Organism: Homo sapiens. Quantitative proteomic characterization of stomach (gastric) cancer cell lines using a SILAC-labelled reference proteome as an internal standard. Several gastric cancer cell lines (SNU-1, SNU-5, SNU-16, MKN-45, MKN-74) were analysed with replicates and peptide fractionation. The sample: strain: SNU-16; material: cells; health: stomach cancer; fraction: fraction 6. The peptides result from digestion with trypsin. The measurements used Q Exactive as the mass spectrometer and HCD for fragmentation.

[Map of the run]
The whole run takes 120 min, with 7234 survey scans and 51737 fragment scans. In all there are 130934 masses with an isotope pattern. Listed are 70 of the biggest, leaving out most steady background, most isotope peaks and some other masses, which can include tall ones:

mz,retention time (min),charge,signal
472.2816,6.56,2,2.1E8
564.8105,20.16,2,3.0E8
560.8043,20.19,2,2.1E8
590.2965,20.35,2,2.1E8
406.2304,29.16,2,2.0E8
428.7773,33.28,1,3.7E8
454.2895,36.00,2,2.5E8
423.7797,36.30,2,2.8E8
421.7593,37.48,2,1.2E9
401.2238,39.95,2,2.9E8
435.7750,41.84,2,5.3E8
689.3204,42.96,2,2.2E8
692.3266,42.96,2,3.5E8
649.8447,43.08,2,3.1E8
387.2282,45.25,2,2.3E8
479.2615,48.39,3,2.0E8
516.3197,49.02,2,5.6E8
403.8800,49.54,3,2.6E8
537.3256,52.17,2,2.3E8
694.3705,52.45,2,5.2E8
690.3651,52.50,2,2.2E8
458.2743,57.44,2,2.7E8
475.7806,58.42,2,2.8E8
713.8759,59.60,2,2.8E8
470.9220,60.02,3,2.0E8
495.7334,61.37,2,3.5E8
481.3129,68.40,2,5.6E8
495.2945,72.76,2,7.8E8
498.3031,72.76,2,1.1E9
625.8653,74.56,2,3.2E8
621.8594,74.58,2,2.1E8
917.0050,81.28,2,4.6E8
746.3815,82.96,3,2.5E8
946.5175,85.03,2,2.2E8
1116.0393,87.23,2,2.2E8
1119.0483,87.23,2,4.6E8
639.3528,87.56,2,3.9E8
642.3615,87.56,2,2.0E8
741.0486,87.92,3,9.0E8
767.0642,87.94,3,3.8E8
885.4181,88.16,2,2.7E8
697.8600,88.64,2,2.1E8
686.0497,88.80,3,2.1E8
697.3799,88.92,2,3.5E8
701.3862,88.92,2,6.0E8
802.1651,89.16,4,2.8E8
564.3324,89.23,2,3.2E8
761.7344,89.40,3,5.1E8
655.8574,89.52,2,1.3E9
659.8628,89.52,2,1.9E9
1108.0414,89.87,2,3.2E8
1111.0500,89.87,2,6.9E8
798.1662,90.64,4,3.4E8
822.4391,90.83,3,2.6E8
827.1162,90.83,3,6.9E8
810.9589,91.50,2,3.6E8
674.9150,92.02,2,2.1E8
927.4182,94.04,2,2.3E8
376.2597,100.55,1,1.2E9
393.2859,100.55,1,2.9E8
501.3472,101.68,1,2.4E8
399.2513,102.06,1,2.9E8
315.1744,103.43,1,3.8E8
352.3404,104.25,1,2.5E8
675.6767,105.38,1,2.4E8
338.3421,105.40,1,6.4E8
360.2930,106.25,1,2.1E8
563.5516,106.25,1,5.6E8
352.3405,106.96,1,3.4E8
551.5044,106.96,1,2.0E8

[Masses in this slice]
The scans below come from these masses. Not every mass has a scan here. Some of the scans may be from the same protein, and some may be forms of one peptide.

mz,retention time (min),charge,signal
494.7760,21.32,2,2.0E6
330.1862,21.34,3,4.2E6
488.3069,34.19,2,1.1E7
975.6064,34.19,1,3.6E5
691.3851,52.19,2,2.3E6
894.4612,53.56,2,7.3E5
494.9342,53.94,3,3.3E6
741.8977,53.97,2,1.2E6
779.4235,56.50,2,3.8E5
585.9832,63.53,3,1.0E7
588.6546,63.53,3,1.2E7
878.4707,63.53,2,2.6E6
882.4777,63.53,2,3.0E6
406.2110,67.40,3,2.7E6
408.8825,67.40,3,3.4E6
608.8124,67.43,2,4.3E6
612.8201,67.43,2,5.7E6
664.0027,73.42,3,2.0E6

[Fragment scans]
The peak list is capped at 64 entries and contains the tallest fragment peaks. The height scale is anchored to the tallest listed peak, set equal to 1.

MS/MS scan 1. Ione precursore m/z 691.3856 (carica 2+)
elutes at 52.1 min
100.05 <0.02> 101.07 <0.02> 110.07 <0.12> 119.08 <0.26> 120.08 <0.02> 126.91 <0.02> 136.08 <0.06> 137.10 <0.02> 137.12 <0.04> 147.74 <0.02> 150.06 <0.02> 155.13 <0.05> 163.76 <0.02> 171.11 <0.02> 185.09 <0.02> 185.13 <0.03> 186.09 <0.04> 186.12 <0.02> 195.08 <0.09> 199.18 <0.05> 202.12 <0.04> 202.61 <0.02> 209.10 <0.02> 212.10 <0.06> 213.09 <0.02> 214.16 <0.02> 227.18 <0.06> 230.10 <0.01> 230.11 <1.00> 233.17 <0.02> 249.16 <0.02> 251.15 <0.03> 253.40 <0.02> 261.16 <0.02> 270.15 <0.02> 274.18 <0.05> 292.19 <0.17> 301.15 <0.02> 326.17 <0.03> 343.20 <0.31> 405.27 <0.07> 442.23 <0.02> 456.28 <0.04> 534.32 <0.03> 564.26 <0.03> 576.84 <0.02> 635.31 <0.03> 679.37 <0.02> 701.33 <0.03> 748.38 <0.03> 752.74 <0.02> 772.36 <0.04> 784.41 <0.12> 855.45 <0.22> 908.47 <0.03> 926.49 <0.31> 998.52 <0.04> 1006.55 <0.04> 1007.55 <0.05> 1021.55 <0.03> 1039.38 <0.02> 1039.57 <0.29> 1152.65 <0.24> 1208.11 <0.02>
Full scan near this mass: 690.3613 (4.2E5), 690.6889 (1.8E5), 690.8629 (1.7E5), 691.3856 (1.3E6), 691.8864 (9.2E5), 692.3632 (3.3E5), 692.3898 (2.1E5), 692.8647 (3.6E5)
Assigned peaks: 101.07 -> imm. Q, 110.07 -> imm. H, 136.08 -> imm. Y, 137.12 -> y1-H2O, 155.13 -> y1, 185.13 -> internal-LA, 199.18 -> internal-IL-CO, 202.12 -> a2, 212.10 -> b2-H2O, 213.09 -> b2-NH3, 227.18 -> internal-IL, 230.11 -> b2, 251.15 -> internal-LH, 274.18 -> y2-H2O, 292.19 -> y2, 326.17 -> b3-NH3, 343.20 -> b3, 405.27 -> y3, 456.28 -> b4, 534.32 -> y4, 576.84 -> y10^2, 679.37 -> y5-H2O, 784.41 -> y6, 855.45 -> y7, 908.47 -> y8-H2O, 926.49 -> y8, 1021.55 -> y9-H2O, 1039.57 -> y9, 1152.65 -> y10
Possible sequences:
1) TQILAASYELHK(+8), almost certain, 99%

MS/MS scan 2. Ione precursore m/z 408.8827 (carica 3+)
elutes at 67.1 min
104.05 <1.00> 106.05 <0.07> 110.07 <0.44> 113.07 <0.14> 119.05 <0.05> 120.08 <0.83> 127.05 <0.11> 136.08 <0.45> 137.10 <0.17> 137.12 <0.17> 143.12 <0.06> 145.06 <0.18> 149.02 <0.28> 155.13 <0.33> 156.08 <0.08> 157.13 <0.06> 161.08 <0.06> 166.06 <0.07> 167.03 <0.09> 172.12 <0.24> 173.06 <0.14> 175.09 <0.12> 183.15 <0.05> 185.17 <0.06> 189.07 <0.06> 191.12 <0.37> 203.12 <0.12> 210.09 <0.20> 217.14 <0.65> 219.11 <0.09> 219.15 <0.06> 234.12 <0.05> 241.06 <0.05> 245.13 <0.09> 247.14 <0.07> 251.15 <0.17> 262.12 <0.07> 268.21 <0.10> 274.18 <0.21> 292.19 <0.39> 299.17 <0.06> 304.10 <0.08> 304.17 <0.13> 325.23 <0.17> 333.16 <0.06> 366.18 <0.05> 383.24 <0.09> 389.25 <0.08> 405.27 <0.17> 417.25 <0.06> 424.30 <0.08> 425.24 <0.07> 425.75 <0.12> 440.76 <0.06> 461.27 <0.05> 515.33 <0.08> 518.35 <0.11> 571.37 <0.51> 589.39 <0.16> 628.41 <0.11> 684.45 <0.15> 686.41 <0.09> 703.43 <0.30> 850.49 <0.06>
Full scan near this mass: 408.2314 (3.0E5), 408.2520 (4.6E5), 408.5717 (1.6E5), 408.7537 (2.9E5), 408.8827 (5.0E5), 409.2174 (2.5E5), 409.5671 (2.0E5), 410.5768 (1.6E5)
Assigned peaks: 104.05 -> imm. M, 110.07 -> imm. H, 120.08 -> imm. F, 137.12 -> y1-H2O, 145.06 -> a2, 155.13 -> y1, 161.08 -> internal-GM-CO, 173.06 -> b2, 189.07 -> internal-GM, 191.12 -> internal-AF-CO, 219.11 -> internal-AF, 234.12 -> internal-FN-CO, 251.15 -> internal-IH, 262.12 -> internal-FN, 274.18 -> y2-H2O, 292.19 -> y2, 299.17 -> internal-NAL, 304.10 -> b3, 333.16 -> internal-AFN, 405.27 -> y3, 417.25 -> y7-NH3^2, 425.75 -> y7^2, 461.27 -> y8^2, 518.35 -> y4, 589.39 -> y5, 686.41 -> y6-NH3, 703.43 -> y6, 850.49 -> y7
Possible sequences:
1) DGMAFNALIHK(+8), almost certain, 99%

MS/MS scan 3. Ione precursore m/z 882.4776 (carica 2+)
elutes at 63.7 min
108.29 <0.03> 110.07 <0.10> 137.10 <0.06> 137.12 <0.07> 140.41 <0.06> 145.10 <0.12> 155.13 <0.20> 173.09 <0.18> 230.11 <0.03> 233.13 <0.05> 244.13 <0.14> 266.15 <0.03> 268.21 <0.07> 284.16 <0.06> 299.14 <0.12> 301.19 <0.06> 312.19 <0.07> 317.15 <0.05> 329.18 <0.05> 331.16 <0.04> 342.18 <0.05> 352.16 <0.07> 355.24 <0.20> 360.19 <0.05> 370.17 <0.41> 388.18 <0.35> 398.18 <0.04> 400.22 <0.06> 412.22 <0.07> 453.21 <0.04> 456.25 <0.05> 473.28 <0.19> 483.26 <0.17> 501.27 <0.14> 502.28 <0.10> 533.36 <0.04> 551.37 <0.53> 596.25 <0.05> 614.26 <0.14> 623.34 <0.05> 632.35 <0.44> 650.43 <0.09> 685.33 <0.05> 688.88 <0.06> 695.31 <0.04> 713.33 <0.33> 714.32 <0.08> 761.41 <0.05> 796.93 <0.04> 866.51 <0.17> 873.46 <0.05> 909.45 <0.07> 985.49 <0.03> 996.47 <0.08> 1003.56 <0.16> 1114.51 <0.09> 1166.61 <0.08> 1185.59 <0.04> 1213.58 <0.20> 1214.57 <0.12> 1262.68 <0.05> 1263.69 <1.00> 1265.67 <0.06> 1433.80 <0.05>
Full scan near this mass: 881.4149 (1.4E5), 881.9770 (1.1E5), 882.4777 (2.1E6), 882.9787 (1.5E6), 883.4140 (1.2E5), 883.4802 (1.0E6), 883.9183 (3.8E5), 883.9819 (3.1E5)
Assigned peaks: 110.07 -> imm. H, 137.12 -> y1-H2O, 145.10 -> a2, 155.13 -> y1, 173.09 -> b2, 230.11 -> internal-AAS, 244.13 -> b3, 266.15 -> internal-PVS-H2O, 268.21 -> y2, 284.16 -> internal-PVS, 329.18 -> internal-ASGI, 331.16 -> b4, 355.24 -> y3, 360.19 -> a5, 370.17 -> b5-H2O, 388.18 -> b5, 398.18 -> internal-PYH, 453.21 -> internal-HSEV, 473.28 -> a6, 483.26 -> b6-H2O, 501.27 -> b6, 502.28 -> y9^2, 533.36 -> y5-H2O, 551.37 -> y5, 614.26 -> internal-PYHSE, 623.34 -> y11-H2O^2, 632.35 -> y11^2, 650.43 -> y6, 688.88 -> y12^2, 713.33 -> internal-PYHSEV, 866.51 -> y8, 873.46 -> parent-H2O^2, 985.49 -> b10, 1003.56 -> y9, 1114.51 -> b11, 1166.61 -> y10, 1185.59 -> a12, 1213.58 -> b12, 1263.69 -> y11, 1433.80 -> y13
Possible sequences:
1) TAASGIPYHSEVPVSLK(+8), almost certain, 99%

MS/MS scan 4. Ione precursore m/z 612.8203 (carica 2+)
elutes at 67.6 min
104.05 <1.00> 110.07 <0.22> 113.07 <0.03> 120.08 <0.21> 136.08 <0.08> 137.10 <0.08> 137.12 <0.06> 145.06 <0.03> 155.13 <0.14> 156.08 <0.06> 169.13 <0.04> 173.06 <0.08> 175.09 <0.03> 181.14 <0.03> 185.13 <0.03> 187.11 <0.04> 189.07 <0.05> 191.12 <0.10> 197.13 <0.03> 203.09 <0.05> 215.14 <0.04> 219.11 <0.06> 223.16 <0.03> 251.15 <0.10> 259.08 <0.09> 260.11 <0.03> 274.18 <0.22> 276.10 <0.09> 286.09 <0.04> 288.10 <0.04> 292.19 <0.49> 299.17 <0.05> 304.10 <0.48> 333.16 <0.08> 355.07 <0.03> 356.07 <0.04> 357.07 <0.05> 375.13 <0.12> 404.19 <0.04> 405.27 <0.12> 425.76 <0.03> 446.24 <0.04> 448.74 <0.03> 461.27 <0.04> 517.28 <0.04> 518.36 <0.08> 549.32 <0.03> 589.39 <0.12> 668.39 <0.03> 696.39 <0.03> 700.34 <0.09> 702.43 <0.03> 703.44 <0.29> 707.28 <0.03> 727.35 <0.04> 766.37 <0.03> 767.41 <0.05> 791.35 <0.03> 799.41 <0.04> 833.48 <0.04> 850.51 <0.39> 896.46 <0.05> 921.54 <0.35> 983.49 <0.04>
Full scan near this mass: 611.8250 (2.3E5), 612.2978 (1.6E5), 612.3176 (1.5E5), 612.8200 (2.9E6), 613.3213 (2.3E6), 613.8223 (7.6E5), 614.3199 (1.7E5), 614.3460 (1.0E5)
Same neutral mass as scan 2, at another charge and at about the same time. The peaks in common include that scan's y2, y3, y4, y5, y6, y7, y7^2 and y8^2.
Assigned peaks: 104.05 -> imm. M, 110.07 -> imm. H, 120.08 -> imm. F, 137.12 -> y1-H2O, 145.06 -> a2, 155.13 -> y1, 173.06 -> b2, 175.09 -> internal-MA-CO, 185.13 -> internal-AL, 189.07 -> internal-GM, 191.12 -> internal-AF-CO, 203.09 -> internal-MA, 219.11 -> internal-AF, 223.16 -> internal-IH-CO, 251.15 -> internal-IH, 260.11 -> internal-GMA, 274.18 -> y2-H2O, 276.10 -> a3, 286.09 -> b3-H2O, 292.19 -> y2, 299.17 -> internal-NAL, 304.10 -> b3, 333.16 -> internal-AFN, 375.13 -> b4, 404.19 -> internal-AFNA, 405.27 -> y3, 425.76 -> y7^2, 446.24 -> internal-FNAL, 461.27 -> y8^2, 518.36 -> y4, 589.39 -> y5, 703.44 -> y6, 707.28 -> b7, 833.48 -> y7-NH3, 850.51 -> y7, 921.54 -> y8
Possible sequences:
1) DGMAFNALIHK(+8), almost certain, 99%

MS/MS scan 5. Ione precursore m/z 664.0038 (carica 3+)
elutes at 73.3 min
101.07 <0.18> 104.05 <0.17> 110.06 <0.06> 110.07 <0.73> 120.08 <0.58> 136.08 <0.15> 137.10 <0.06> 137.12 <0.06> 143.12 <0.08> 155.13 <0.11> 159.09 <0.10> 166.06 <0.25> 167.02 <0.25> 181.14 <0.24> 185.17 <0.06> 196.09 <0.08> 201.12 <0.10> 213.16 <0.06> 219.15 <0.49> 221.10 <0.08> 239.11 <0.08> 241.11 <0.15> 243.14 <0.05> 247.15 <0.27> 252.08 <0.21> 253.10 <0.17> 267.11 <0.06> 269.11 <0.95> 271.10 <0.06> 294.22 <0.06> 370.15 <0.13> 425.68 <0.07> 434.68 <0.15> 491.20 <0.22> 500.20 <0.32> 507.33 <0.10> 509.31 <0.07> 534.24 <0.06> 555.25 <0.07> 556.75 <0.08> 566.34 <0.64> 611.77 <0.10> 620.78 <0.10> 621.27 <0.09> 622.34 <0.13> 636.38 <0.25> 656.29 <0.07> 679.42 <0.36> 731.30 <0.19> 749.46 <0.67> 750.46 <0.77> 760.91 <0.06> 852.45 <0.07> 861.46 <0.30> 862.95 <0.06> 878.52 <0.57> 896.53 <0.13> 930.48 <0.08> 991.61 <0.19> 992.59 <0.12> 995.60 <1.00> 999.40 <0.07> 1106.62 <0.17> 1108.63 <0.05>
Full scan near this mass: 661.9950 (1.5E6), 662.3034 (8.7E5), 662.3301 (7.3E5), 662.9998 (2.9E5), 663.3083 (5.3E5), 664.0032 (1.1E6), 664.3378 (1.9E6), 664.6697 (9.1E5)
Assigned peaks: 101.07 -> imm. Q, 104.05 -> imm. M, 110.07 -> imm. H, 120.08 -> imm. F, 181.14 -> y1, 221.10 -> internal-HT-H2O, 239.11 -> internal-HT, 241.11 -> a2, 253.10 -> internal-HD, 267.11 -> internal-EH, 269.11 -> b2, 370.15 -> b3, 491.20 -> b8-H2O^2, 500.20 -> b8^2, 509.31 -> y4, 556.75 -> b9^2, 566.34 -> y5, 611.77 -> b10-H2O^2, 620.78 -> b10^2, 622.34 -> y11^2, 656.29 -> b11^2, 679.42 -> y6, 750.46 -> y7, 852.45 -> y15-H2O^2, 861.46 -> y15^2, 878.52 -> y8, 991.61 -> y9, 999.40 -> b8, 1106.62 -> y10
Possible sequences:
1) MHTTFEHDIQALGTQVR(+6), almost certain, 99%

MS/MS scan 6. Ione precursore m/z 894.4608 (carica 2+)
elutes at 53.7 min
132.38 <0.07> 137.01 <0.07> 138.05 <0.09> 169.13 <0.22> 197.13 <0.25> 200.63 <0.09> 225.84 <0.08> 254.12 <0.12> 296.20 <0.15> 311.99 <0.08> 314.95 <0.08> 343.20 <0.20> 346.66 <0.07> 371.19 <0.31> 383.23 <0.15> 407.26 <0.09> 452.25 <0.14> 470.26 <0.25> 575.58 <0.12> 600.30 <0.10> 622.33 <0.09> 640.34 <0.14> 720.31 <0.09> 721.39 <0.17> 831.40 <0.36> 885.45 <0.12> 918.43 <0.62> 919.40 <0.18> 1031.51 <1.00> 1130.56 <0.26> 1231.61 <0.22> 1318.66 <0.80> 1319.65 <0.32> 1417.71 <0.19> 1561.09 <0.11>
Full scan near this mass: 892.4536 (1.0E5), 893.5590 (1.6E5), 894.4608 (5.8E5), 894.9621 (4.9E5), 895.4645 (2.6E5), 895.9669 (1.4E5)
Assigned peaks: 169.13 -> internal-PV-CO, 197.13 -> internal-PV, 254.12 -> b3-H2O, 296.20 -> internal-PVV, 343.20 -> a4, 371.19 -> b4, 383.23 -> internal-SPVV, 452.25 -> b5-H2O, 470.26 -> b5, 600.30 -> y6, 640.34 -> b7-H2O, 831.40 -> y9, 885.45 -> parent-H2O^2, 918.43 -> y10, 1031.51 -> y11, 1130.56 -> y12, 1231.61 -> y13, 1318.66 -> y14, 1417.71 -> y15
Possible sequences:
1) SSPVVSTVLSGSSGSSSTR(+6), highly likely, 90%

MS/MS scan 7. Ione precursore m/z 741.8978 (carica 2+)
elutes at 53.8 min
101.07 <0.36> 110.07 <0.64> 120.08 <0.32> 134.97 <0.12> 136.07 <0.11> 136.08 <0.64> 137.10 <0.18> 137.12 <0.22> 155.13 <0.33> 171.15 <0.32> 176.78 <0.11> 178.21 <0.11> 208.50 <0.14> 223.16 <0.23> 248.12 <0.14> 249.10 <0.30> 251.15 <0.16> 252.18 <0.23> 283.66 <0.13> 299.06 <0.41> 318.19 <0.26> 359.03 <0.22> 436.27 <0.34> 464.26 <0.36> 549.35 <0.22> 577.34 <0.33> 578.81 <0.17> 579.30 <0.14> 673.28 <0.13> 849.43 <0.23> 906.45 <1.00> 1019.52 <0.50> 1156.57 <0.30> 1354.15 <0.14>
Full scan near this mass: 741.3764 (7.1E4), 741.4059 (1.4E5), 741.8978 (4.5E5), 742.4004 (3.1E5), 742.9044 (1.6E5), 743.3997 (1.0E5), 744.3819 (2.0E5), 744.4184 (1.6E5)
Assigned peaks: 101.07 -> imm. Q, 110.07 -> imm. H, 120.08 -> imm. F, 136.08 -> imm. Y, 137.12 -> y1-H2O, 155.13 -> y1, 171.15 -> a2, 223.16 -> internal-HL-CO, 251.15 -> internal-HL, 318.19 -> y2, 436.27 -> a4, 464.26 -> b4, 549.35 -> a5, 577.34 -> b5, 578.81 -> y10^2, 849.43 -> y7, 906.45 -> y8, 1019.52 -> y9, 1156.57 -> y10
Possible sequences:
1) VVQHLGPATDFYK(+8), almost certain, 99%

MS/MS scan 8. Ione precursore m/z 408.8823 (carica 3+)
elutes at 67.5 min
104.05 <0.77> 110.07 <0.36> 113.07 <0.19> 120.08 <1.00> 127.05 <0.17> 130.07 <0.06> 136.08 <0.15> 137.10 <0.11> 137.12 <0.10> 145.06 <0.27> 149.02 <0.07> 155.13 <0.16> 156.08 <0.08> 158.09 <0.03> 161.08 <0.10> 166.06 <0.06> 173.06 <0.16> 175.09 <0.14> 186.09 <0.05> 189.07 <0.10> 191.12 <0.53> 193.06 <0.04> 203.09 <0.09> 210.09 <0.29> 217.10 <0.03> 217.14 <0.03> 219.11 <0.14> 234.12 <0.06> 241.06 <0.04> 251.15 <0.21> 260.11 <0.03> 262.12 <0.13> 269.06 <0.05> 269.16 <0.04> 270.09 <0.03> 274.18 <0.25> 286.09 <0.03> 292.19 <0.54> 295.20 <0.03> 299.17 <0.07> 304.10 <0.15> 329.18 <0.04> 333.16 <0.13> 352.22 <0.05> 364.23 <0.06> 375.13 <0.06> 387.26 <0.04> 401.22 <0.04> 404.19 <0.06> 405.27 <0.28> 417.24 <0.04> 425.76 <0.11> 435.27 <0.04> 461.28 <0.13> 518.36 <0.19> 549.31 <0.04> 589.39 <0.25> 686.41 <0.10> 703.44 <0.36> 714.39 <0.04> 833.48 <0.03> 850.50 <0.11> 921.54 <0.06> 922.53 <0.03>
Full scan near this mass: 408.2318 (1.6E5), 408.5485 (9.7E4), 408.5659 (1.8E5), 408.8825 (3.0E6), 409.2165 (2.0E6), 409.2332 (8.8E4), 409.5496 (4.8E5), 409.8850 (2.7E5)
Same neutral mass as scan 4, in a different charge state and at about the same time. Recurring here: that scan's y3, y4, y5, y6, y7, y7^2, y8 and y8^2.
Assigned peaks: 104.05 -> imm. M, 110.07 -> imm. H, 120.08 -> imm. F, 137.12 -> y1-H2O, 145.06 -> a2, 155.13 -> y1, 158.09 -> internal-NA-CO, 161.08 -> internal-GM-CO, 173.06 -> b2, 175.09 -> internal-MA-CO, 186.09 -> internal-NA, 189.07 -> internal-GM, 191.12 -> internal-AF-CO, 203.09 -> internal-MA, 219.11 -> internal-AF, 234.12 -> internal-FN-CO, 251.15 -> internal-IH, 260.11 -> internal-GMA, 262.12 -> internal-FN, 274.18 -> y2-H2O, 286.09 -> b3-H2O, 292.19 -> y2, 295.20 -> y5^2, 299.17 -> internal-NAL, 304.10 -> b3, 333.16 -> internal-AFN, 352.22 -> y6^2, 364.23 -> internal-LIH, 375.13 -> b4, 387.26 -> y3-H2O, 404.19 -> internal-AFNA, 405.27 -> y3, 417.24 -> y7-NH3^2, 425.76 -> y7^2, 435.27 -> internal-ALIH, 461.28 -> y8^2, 518.36 -> y4, 589.39 -> y5, 686.41 -> y6-NH3, 703.44 -> y6, 833.48 -> y7-NH3, 850.50 -> y7, 921.54 -> y8
Possible sequences:
1) DGMAFNALIHK(+8), almost certain, 99%

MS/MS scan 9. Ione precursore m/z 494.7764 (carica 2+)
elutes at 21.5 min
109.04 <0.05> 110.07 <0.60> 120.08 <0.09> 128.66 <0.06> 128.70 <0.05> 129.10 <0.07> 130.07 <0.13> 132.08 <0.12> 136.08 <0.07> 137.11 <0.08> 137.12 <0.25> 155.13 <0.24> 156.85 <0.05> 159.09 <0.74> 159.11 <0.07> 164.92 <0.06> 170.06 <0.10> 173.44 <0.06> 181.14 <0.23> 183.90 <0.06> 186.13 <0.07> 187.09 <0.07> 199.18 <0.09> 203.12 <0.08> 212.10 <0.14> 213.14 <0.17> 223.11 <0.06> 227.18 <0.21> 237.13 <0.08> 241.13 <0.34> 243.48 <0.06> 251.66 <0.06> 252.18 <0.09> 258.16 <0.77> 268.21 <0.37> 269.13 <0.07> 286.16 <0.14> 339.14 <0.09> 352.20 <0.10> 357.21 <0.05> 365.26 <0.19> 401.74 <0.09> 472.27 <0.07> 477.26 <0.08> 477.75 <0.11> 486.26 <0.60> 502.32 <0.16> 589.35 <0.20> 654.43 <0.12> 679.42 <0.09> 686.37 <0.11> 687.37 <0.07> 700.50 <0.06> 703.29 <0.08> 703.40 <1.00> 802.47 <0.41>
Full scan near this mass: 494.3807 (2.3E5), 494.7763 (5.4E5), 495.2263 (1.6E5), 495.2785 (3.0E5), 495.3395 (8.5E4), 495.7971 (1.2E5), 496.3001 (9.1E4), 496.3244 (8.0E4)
Assigned peaks: 110.07 -> imm. H, 159.09 -> imm. W, 181.14 -> y1, 251.66 -> y4^2, 252.18 -> y2, 258.16 -> a2, 286.16 -> b2, 339.14 -> internal-NSH, 352.20 -> y6^2, 365.26 -> y3, 401.74 -> y7^2, 486.26 -> parent-NH3^2, 502.32 -> y4, 589.35 -> y5, 686.37 -> y6-NH3, 703.40 -> y6, 802.47 -> y7
Possible sequences:
1) WVNSHLAR(+6), almost certain, 99%

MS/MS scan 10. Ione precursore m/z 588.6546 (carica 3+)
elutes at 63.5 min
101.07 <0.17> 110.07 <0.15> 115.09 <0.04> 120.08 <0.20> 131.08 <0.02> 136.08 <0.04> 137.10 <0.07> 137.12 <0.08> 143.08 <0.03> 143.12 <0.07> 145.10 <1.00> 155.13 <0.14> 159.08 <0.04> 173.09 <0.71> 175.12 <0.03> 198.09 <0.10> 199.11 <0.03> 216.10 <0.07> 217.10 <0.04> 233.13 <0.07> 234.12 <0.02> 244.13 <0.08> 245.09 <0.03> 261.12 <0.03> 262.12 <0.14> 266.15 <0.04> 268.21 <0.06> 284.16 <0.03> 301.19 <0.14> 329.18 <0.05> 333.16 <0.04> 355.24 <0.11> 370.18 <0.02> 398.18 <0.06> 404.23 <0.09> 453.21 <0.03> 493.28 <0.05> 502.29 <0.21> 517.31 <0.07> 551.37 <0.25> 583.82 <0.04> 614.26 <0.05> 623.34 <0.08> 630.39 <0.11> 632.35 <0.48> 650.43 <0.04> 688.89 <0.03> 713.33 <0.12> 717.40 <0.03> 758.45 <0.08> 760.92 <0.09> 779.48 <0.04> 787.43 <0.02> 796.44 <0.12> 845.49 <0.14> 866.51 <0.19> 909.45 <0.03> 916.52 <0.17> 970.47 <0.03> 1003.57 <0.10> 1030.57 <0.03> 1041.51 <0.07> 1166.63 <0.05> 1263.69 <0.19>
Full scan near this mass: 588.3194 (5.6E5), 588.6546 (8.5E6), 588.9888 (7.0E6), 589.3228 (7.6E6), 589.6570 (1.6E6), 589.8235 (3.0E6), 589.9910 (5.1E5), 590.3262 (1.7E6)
Same neutral mass as scan 3, in a different charge state and at about the same time. The peaks in common include scan 3's y6, y8, y9, y9^2, y10, y11, y11^2 and y12^2.
Assigned peaks: 110.07 -> imm. H, 115.09 -> internal-AA-CO, 131.08 -> internal-AS-CO, 136.08 -> imm. Y, 137.12 -> y1-H2O, 143.08 -> internal-AA, 145.10 -> a2, 155.13 -> y1, 159.08 -> internal-AS, 173.09 -> b2, 198.09 -> internal-ASG-H2O, 216.10 -> internal-ASG, 233.13 -> internal-PY-CO, 244.13 -> b3, 261.12 -> internal-PY, 266.15 -> internal-PVS-H2O, 268.21 -> y2, 284.16 -> internal-PVS, 329.18 -> internal-ASGI, 355.24 -> y3, 398.18 -> internal-PYH, 453.21 -> internal-HSEV, 493.28 -> y9-H2O^2, 502.29 -> y9^2, 551.37 -> y5, 583.82 -> y10^2, 614.26 -> internal-PYHSE, 623.34 -> y11-H2O^2, 632.35 -> y11^2, 650.43 -> y6, 688.89 -> y12^2, 713.33 -> internal-PYHSEV, 717.40 -> y13^2, 760.92 -> y14^2, 779.48 -> y7, 787.43 -> y15-H2O^2, 796.44 -> y15^2, 866.51 -> y8, 1003.57 -> y9, 1166.63 -> y10, 1263.69 -> y11
Possible sequences:
1) TAASGIPYHSEVPVSLK(+8), almost certain, 99%

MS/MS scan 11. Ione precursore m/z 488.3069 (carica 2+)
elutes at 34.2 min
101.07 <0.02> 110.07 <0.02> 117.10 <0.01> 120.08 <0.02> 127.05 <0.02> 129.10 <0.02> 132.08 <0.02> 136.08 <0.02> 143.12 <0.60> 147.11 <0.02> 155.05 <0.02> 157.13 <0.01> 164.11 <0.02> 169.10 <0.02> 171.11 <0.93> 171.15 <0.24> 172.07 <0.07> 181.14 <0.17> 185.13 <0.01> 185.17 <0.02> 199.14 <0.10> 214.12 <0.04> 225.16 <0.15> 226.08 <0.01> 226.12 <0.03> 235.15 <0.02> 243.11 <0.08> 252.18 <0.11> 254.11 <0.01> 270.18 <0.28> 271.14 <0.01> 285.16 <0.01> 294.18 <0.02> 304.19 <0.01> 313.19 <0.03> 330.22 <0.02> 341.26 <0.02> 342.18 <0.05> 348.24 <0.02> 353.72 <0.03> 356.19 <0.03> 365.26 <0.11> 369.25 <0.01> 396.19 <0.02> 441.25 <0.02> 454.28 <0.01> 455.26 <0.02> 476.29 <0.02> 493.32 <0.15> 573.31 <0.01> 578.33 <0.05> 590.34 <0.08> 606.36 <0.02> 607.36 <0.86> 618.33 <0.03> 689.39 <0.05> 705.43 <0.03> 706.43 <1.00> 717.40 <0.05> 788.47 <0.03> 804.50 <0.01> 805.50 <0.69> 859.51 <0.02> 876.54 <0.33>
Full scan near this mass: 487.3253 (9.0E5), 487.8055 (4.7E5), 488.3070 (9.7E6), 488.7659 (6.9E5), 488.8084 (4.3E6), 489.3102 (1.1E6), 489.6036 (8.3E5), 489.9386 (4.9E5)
Assigned peaks: 101.07 -> imm. Q, 143.12 -> a2, 157.13 -> internal-IA-CO, 164.11 -> y1-NH3, 171.11 -> b2, 171.15 -> internal-VV-CO, 181.14 -> y1, 185.13 -> internal-IA, 199.14 -> internal-VV, 214.12 -> internal-VN, 235.15 -> y2-NH3, 243.11 -> internal-NQ, 252.18 -> y2, 270.18 -> b3, 304.19 -> y5^2, 313.19 -> internal-VVN, 341.26 -> a4, 342.18 -> internal-VNQ, 348.24 -> y3-NH3, 353.72 -> y6^2, 356.19 -> internal-NQI, 365.26 -> y3, 369.25 -> b4, 441.25 -> internal-VVNQ, 455.26 -> internal-VNQI, 476.29 -> y4-NH3, 493.32 -> y4, 590.34 -> y5-NH3, 607.36 -> y5, 706.43 -> y6, 788.47 -> y7-NH3, 805.50 -> y7, 859.51 -> y8-NH3, 876.54 -> y8
Possible sequences:
1) VAVVNQIAR(+6), almost certain, 99%

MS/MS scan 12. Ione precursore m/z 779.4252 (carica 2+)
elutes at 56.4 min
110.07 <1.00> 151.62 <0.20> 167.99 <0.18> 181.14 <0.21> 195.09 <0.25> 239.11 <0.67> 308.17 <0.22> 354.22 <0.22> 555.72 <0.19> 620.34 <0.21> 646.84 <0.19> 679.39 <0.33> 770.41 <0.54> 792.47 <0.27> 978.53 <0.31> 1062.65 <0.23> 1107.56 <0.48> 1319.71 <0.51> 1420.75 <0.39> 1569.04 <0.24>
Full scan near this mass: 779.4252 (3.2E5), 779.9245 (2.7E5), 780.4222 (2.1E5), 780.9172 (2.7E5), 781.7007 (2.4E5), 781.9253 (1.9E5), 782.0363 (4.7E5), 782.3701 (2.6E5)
Assigned peaks: 110.07 -> imm. H, 181.14 -> y1, 239.11 -> b2, 679.39 -> y6, 770.41 -> parent-H2O^2, 792.47 -> y7, 978.53 -> y9, 1107.56 -> y10, 1319.71 -> y12, 1420.75 -> y13
Possible sequences:
1) HTLVEADIGIQAER(+6), almost certain, 99%

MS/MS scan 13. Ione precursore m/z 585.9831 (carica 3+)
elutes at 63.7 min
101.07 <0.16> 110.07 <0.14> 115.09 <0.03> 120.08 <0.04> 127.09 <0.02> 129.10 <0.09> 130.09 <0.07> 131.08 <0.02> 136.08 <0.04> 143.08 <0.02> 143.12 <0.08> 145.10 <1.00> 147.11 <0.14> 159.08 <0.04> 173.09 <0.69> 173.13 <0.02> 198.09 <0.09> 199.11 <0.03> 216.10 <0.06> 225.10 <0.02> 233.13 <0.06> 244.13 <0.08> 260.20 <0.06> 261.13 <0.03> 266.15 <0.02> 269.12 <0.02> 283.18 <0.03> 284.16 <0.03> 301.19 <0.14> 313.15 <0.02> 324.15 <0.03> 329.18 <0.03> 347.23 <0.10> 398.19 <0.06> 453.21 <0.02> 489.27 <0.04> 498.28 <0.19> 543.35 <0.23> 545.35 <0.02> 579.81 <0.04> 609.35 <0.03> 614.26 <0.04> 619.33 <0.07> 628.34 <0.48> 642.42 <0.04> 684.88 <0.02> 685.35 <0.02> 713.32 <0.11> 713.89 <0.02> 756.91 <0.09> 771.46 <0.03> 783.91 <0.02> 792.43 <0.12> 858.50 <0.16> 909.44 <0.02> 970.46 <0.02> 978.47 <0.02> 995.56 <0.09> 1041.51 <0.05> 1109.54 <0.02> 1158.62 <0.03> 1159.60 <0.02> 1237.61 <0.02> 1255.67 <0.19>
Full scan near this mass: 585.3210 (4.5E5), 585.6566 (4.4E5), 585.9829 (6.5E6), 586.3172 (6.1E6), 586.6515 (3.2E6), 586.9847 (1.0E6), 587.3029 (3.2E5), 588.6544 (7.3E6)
Against scan 3, this peptide measures about 8.01 Da lighter. The peaks in common include scan 3's b2 and b3. Moved by the same mass: that scan's y1 to 147.11, y2 to 260.20, y3 to 347.23, y5 to 543.35, y6 to 642.42.
Assigned peaks: 110.07 -> imm. H, 115.09 -> internal-AA-CO, 129.10 -> y1-H2O, 130.09 -> y1-NH3, 131.08 -> internal-AS-CO, 136.08 -> imm. Y, 143.08 -> internal-AA, 145.10 -> a2, 147.11 -> y1, 159.08 -> internal-AS, 173.09 -> b2, 198.09 -> internal-ASG-H2O, 216.10 -> internal-ASG, 225.10 -> internal-HS, 233.13 -> internal-PY-CO, 244.13 -> b3, 260.20 -> y2, 261.13 -> internal-PY, 266.15 -> internal-PVS-H2O, 284.16 -> internal-PVS, 313.15 -> b4-H2O, 329.18 -> internal-ASGI, 347.23 -> y3, 398.19 -> internal-PYH, 453.21 -> internal-HSEV, 489.27 -> y9-H2O^2, 498.28 -> y9^2, 543.35 -> y5, 579.81 -> y10^2, 614.26 -> internal-PYHSE, 619.33 -> y11-H2O^2, 628.34 -> y11^2, 642.42 -> y6, 684.88 -> y12^2, 756.91 -> y14^2, 771.46 -> y7, 783.91 -> y15-NH3^2, 792.43 -> y15^2, 858.50 -> y8, 995.56 -> y9, 1158.62 -> y10, 1255.67 -> y11
Possible sequences:
1) TAASGIPYHSEVPVSLK, almost certain, 99%

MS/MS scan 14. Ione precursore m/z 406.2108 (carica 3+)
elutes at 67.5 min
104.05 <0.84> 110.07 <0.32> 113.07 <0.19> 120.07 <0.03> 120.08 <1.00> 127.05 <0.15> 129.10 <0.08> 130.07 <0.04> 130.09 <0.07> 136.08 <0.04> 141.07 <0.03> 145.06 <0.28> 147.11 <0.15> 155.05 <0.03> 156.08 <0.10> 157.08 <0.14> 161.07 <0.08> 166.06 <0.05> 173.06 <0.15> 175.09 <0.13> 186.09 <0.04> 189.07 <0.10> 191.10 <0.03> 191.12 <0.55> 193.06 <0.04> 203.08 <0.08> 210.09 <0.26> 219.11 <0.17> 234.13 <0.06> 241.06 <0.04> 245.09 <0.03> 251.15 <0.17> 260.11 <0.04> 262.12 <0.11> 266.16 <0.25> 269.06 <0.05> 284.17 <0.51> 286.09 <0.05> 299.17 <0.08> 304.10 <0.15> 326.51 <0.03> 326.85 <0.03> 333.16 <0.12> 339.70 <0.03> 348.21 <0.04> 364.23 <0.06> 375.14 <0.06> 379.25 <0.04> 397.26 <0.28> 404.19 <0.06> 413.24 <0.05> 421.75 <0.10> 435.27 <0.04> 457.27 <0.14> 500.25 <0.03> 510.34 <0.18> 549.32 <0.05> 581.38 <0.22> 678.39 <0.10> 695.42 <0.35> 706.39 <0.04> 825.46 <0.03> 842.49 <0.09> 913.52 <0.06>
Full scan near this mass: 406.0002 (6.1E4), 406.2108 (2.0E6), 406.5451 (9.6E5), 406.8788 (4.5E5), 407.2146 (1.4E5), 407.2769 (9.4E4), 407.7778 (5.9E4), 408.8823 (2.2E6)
Relative to scan 8, the neutral mass is about 8.01 Da lighter. Shared peaks include that scan's b2, b3 and b4. Moved by the same mass: scan 8's y1 to 147.11, y2 to 284.17, y3 to 397.26, y4 to 510.34, y5 to 581.38.
Assigned peaks: 104.05 -> imm. M, 110.07 -> imm. H, 120.08 -> imm. F, 129.10 -> y1-H2O, 130.09 -> y1-NH3, 145.06 -> a2, 147.11 -> y1, 155.05 -> b2-H2O, 161.07 -> internal-GM-CO, 173.06 -> b2, 175.09 -> internal-MA-CO, 186.09 -> internal-NA, 189.07 -> internal-GM, 191.12 -> internal-AF-CO, 203.08 -> internal-MA, 219.11 -> internal-AF, 234.13 -> internal-FN-CO, 251.15 -> internal-IH, 260.11 -> internal-GMA, 262.12 -> internal-FN, 266.16 -> y2-H2O, 284.17 -> y2, 286.09 -> b3-H2O, 299.17 -> internal-NAL, 304.10 -> b3, 333.16 -> internal-AFN, 339.70 -> y6-NH3^2, 348.21 -> y6^2, 364.23 -> internal-LIH, 375.14 -> b4, 379.25 -> y3-H2O, 397.26 -> y3, 404.19 -> internal-AFNA, 413.24 -> y7-NH3^2, 421.75 -> y7^2, 435.27 -> internal-ALIH, 457.27 -> y8^2, 510.34 -> y4, 581.38 -> y5, 678.39 -> y6-NH3, 695.42 -> y6, 825.46 -> y7-NH3, 842.49 -> y7, 913.52 -> y8
Possible sequences:
1) DGMAFNALIHK, almost certain, 99%

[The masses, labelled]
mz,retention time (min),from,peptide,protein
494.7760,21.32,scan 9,WVNSHLAR(+6),SPTBN1 (or a close relative)
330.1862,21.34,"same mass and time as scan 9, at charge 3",WVNSHLAR(+6),SPTBN1 (or a close relative)
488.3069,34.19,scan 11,VAVVNQIAR(+6),SPTBN1
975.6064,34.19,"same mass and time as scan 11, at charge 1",VAVVNQIAR(+6),SPTBN1
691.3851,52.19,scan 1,TQILAASYELHK(+8),SPTBN1
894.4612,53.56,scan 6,SSPVVSTVLSGSSGSSSTR(+6),SEC24B
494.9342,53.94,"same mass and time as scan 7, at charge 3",VVQHLGPATDFYK(+8),SEC24B
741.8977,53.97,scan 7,VVQHLGPATDFYK(+8),SEC24B
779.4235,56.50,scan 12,HTLVEADIGIQAER(+6),SPTBN1
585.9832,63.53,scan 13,TAASGIPYHSEVPVSLK,SPTBN1
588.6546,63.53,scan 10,TAASGIPYHSEVPVSLK(+8),SPTBN1
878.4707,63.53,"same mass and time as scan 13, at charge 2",TAASGIPYHSEVPVSLK,SPTBN1
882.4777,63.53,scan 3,TAASGIPYHSEVPVSLK(+8),SPTBN1
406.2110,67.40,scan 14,DGMAFNALIHK,SPTBN1
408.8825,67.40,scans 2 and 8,DGMAFNALIHK(+8),SPTBN1
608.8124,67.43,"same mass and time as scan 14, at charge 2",DGMAFNALIHK,SPTBN1
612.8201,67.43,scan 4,DGMAFNALIHK(+8),SPTBN1
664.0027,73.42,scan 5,MHTTFEHDIQALGTQVR(+6),SPTBN1

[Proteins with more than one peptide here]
- Scans 1, 2, 3, 4, 5, 8, 9, 10, 11, 12, 13 and 14: 7 peptides of Spectrin beta chain, non-erythrocytic 1 (SPTBN1, Q01082). These scans cover residues 63-70, 204-214, 570-583, 905-913, 1798-1809, 1845-1861 and 2242-2258 of its 2364 residues. 1 of the peptides could also come from a close relative.
- Scans 6 and 7: 2 peptides of Protein transport protein Sec24B (SEC24B, O95487). These scans cover residues 310-328 and 837-849 of its 1268 residues.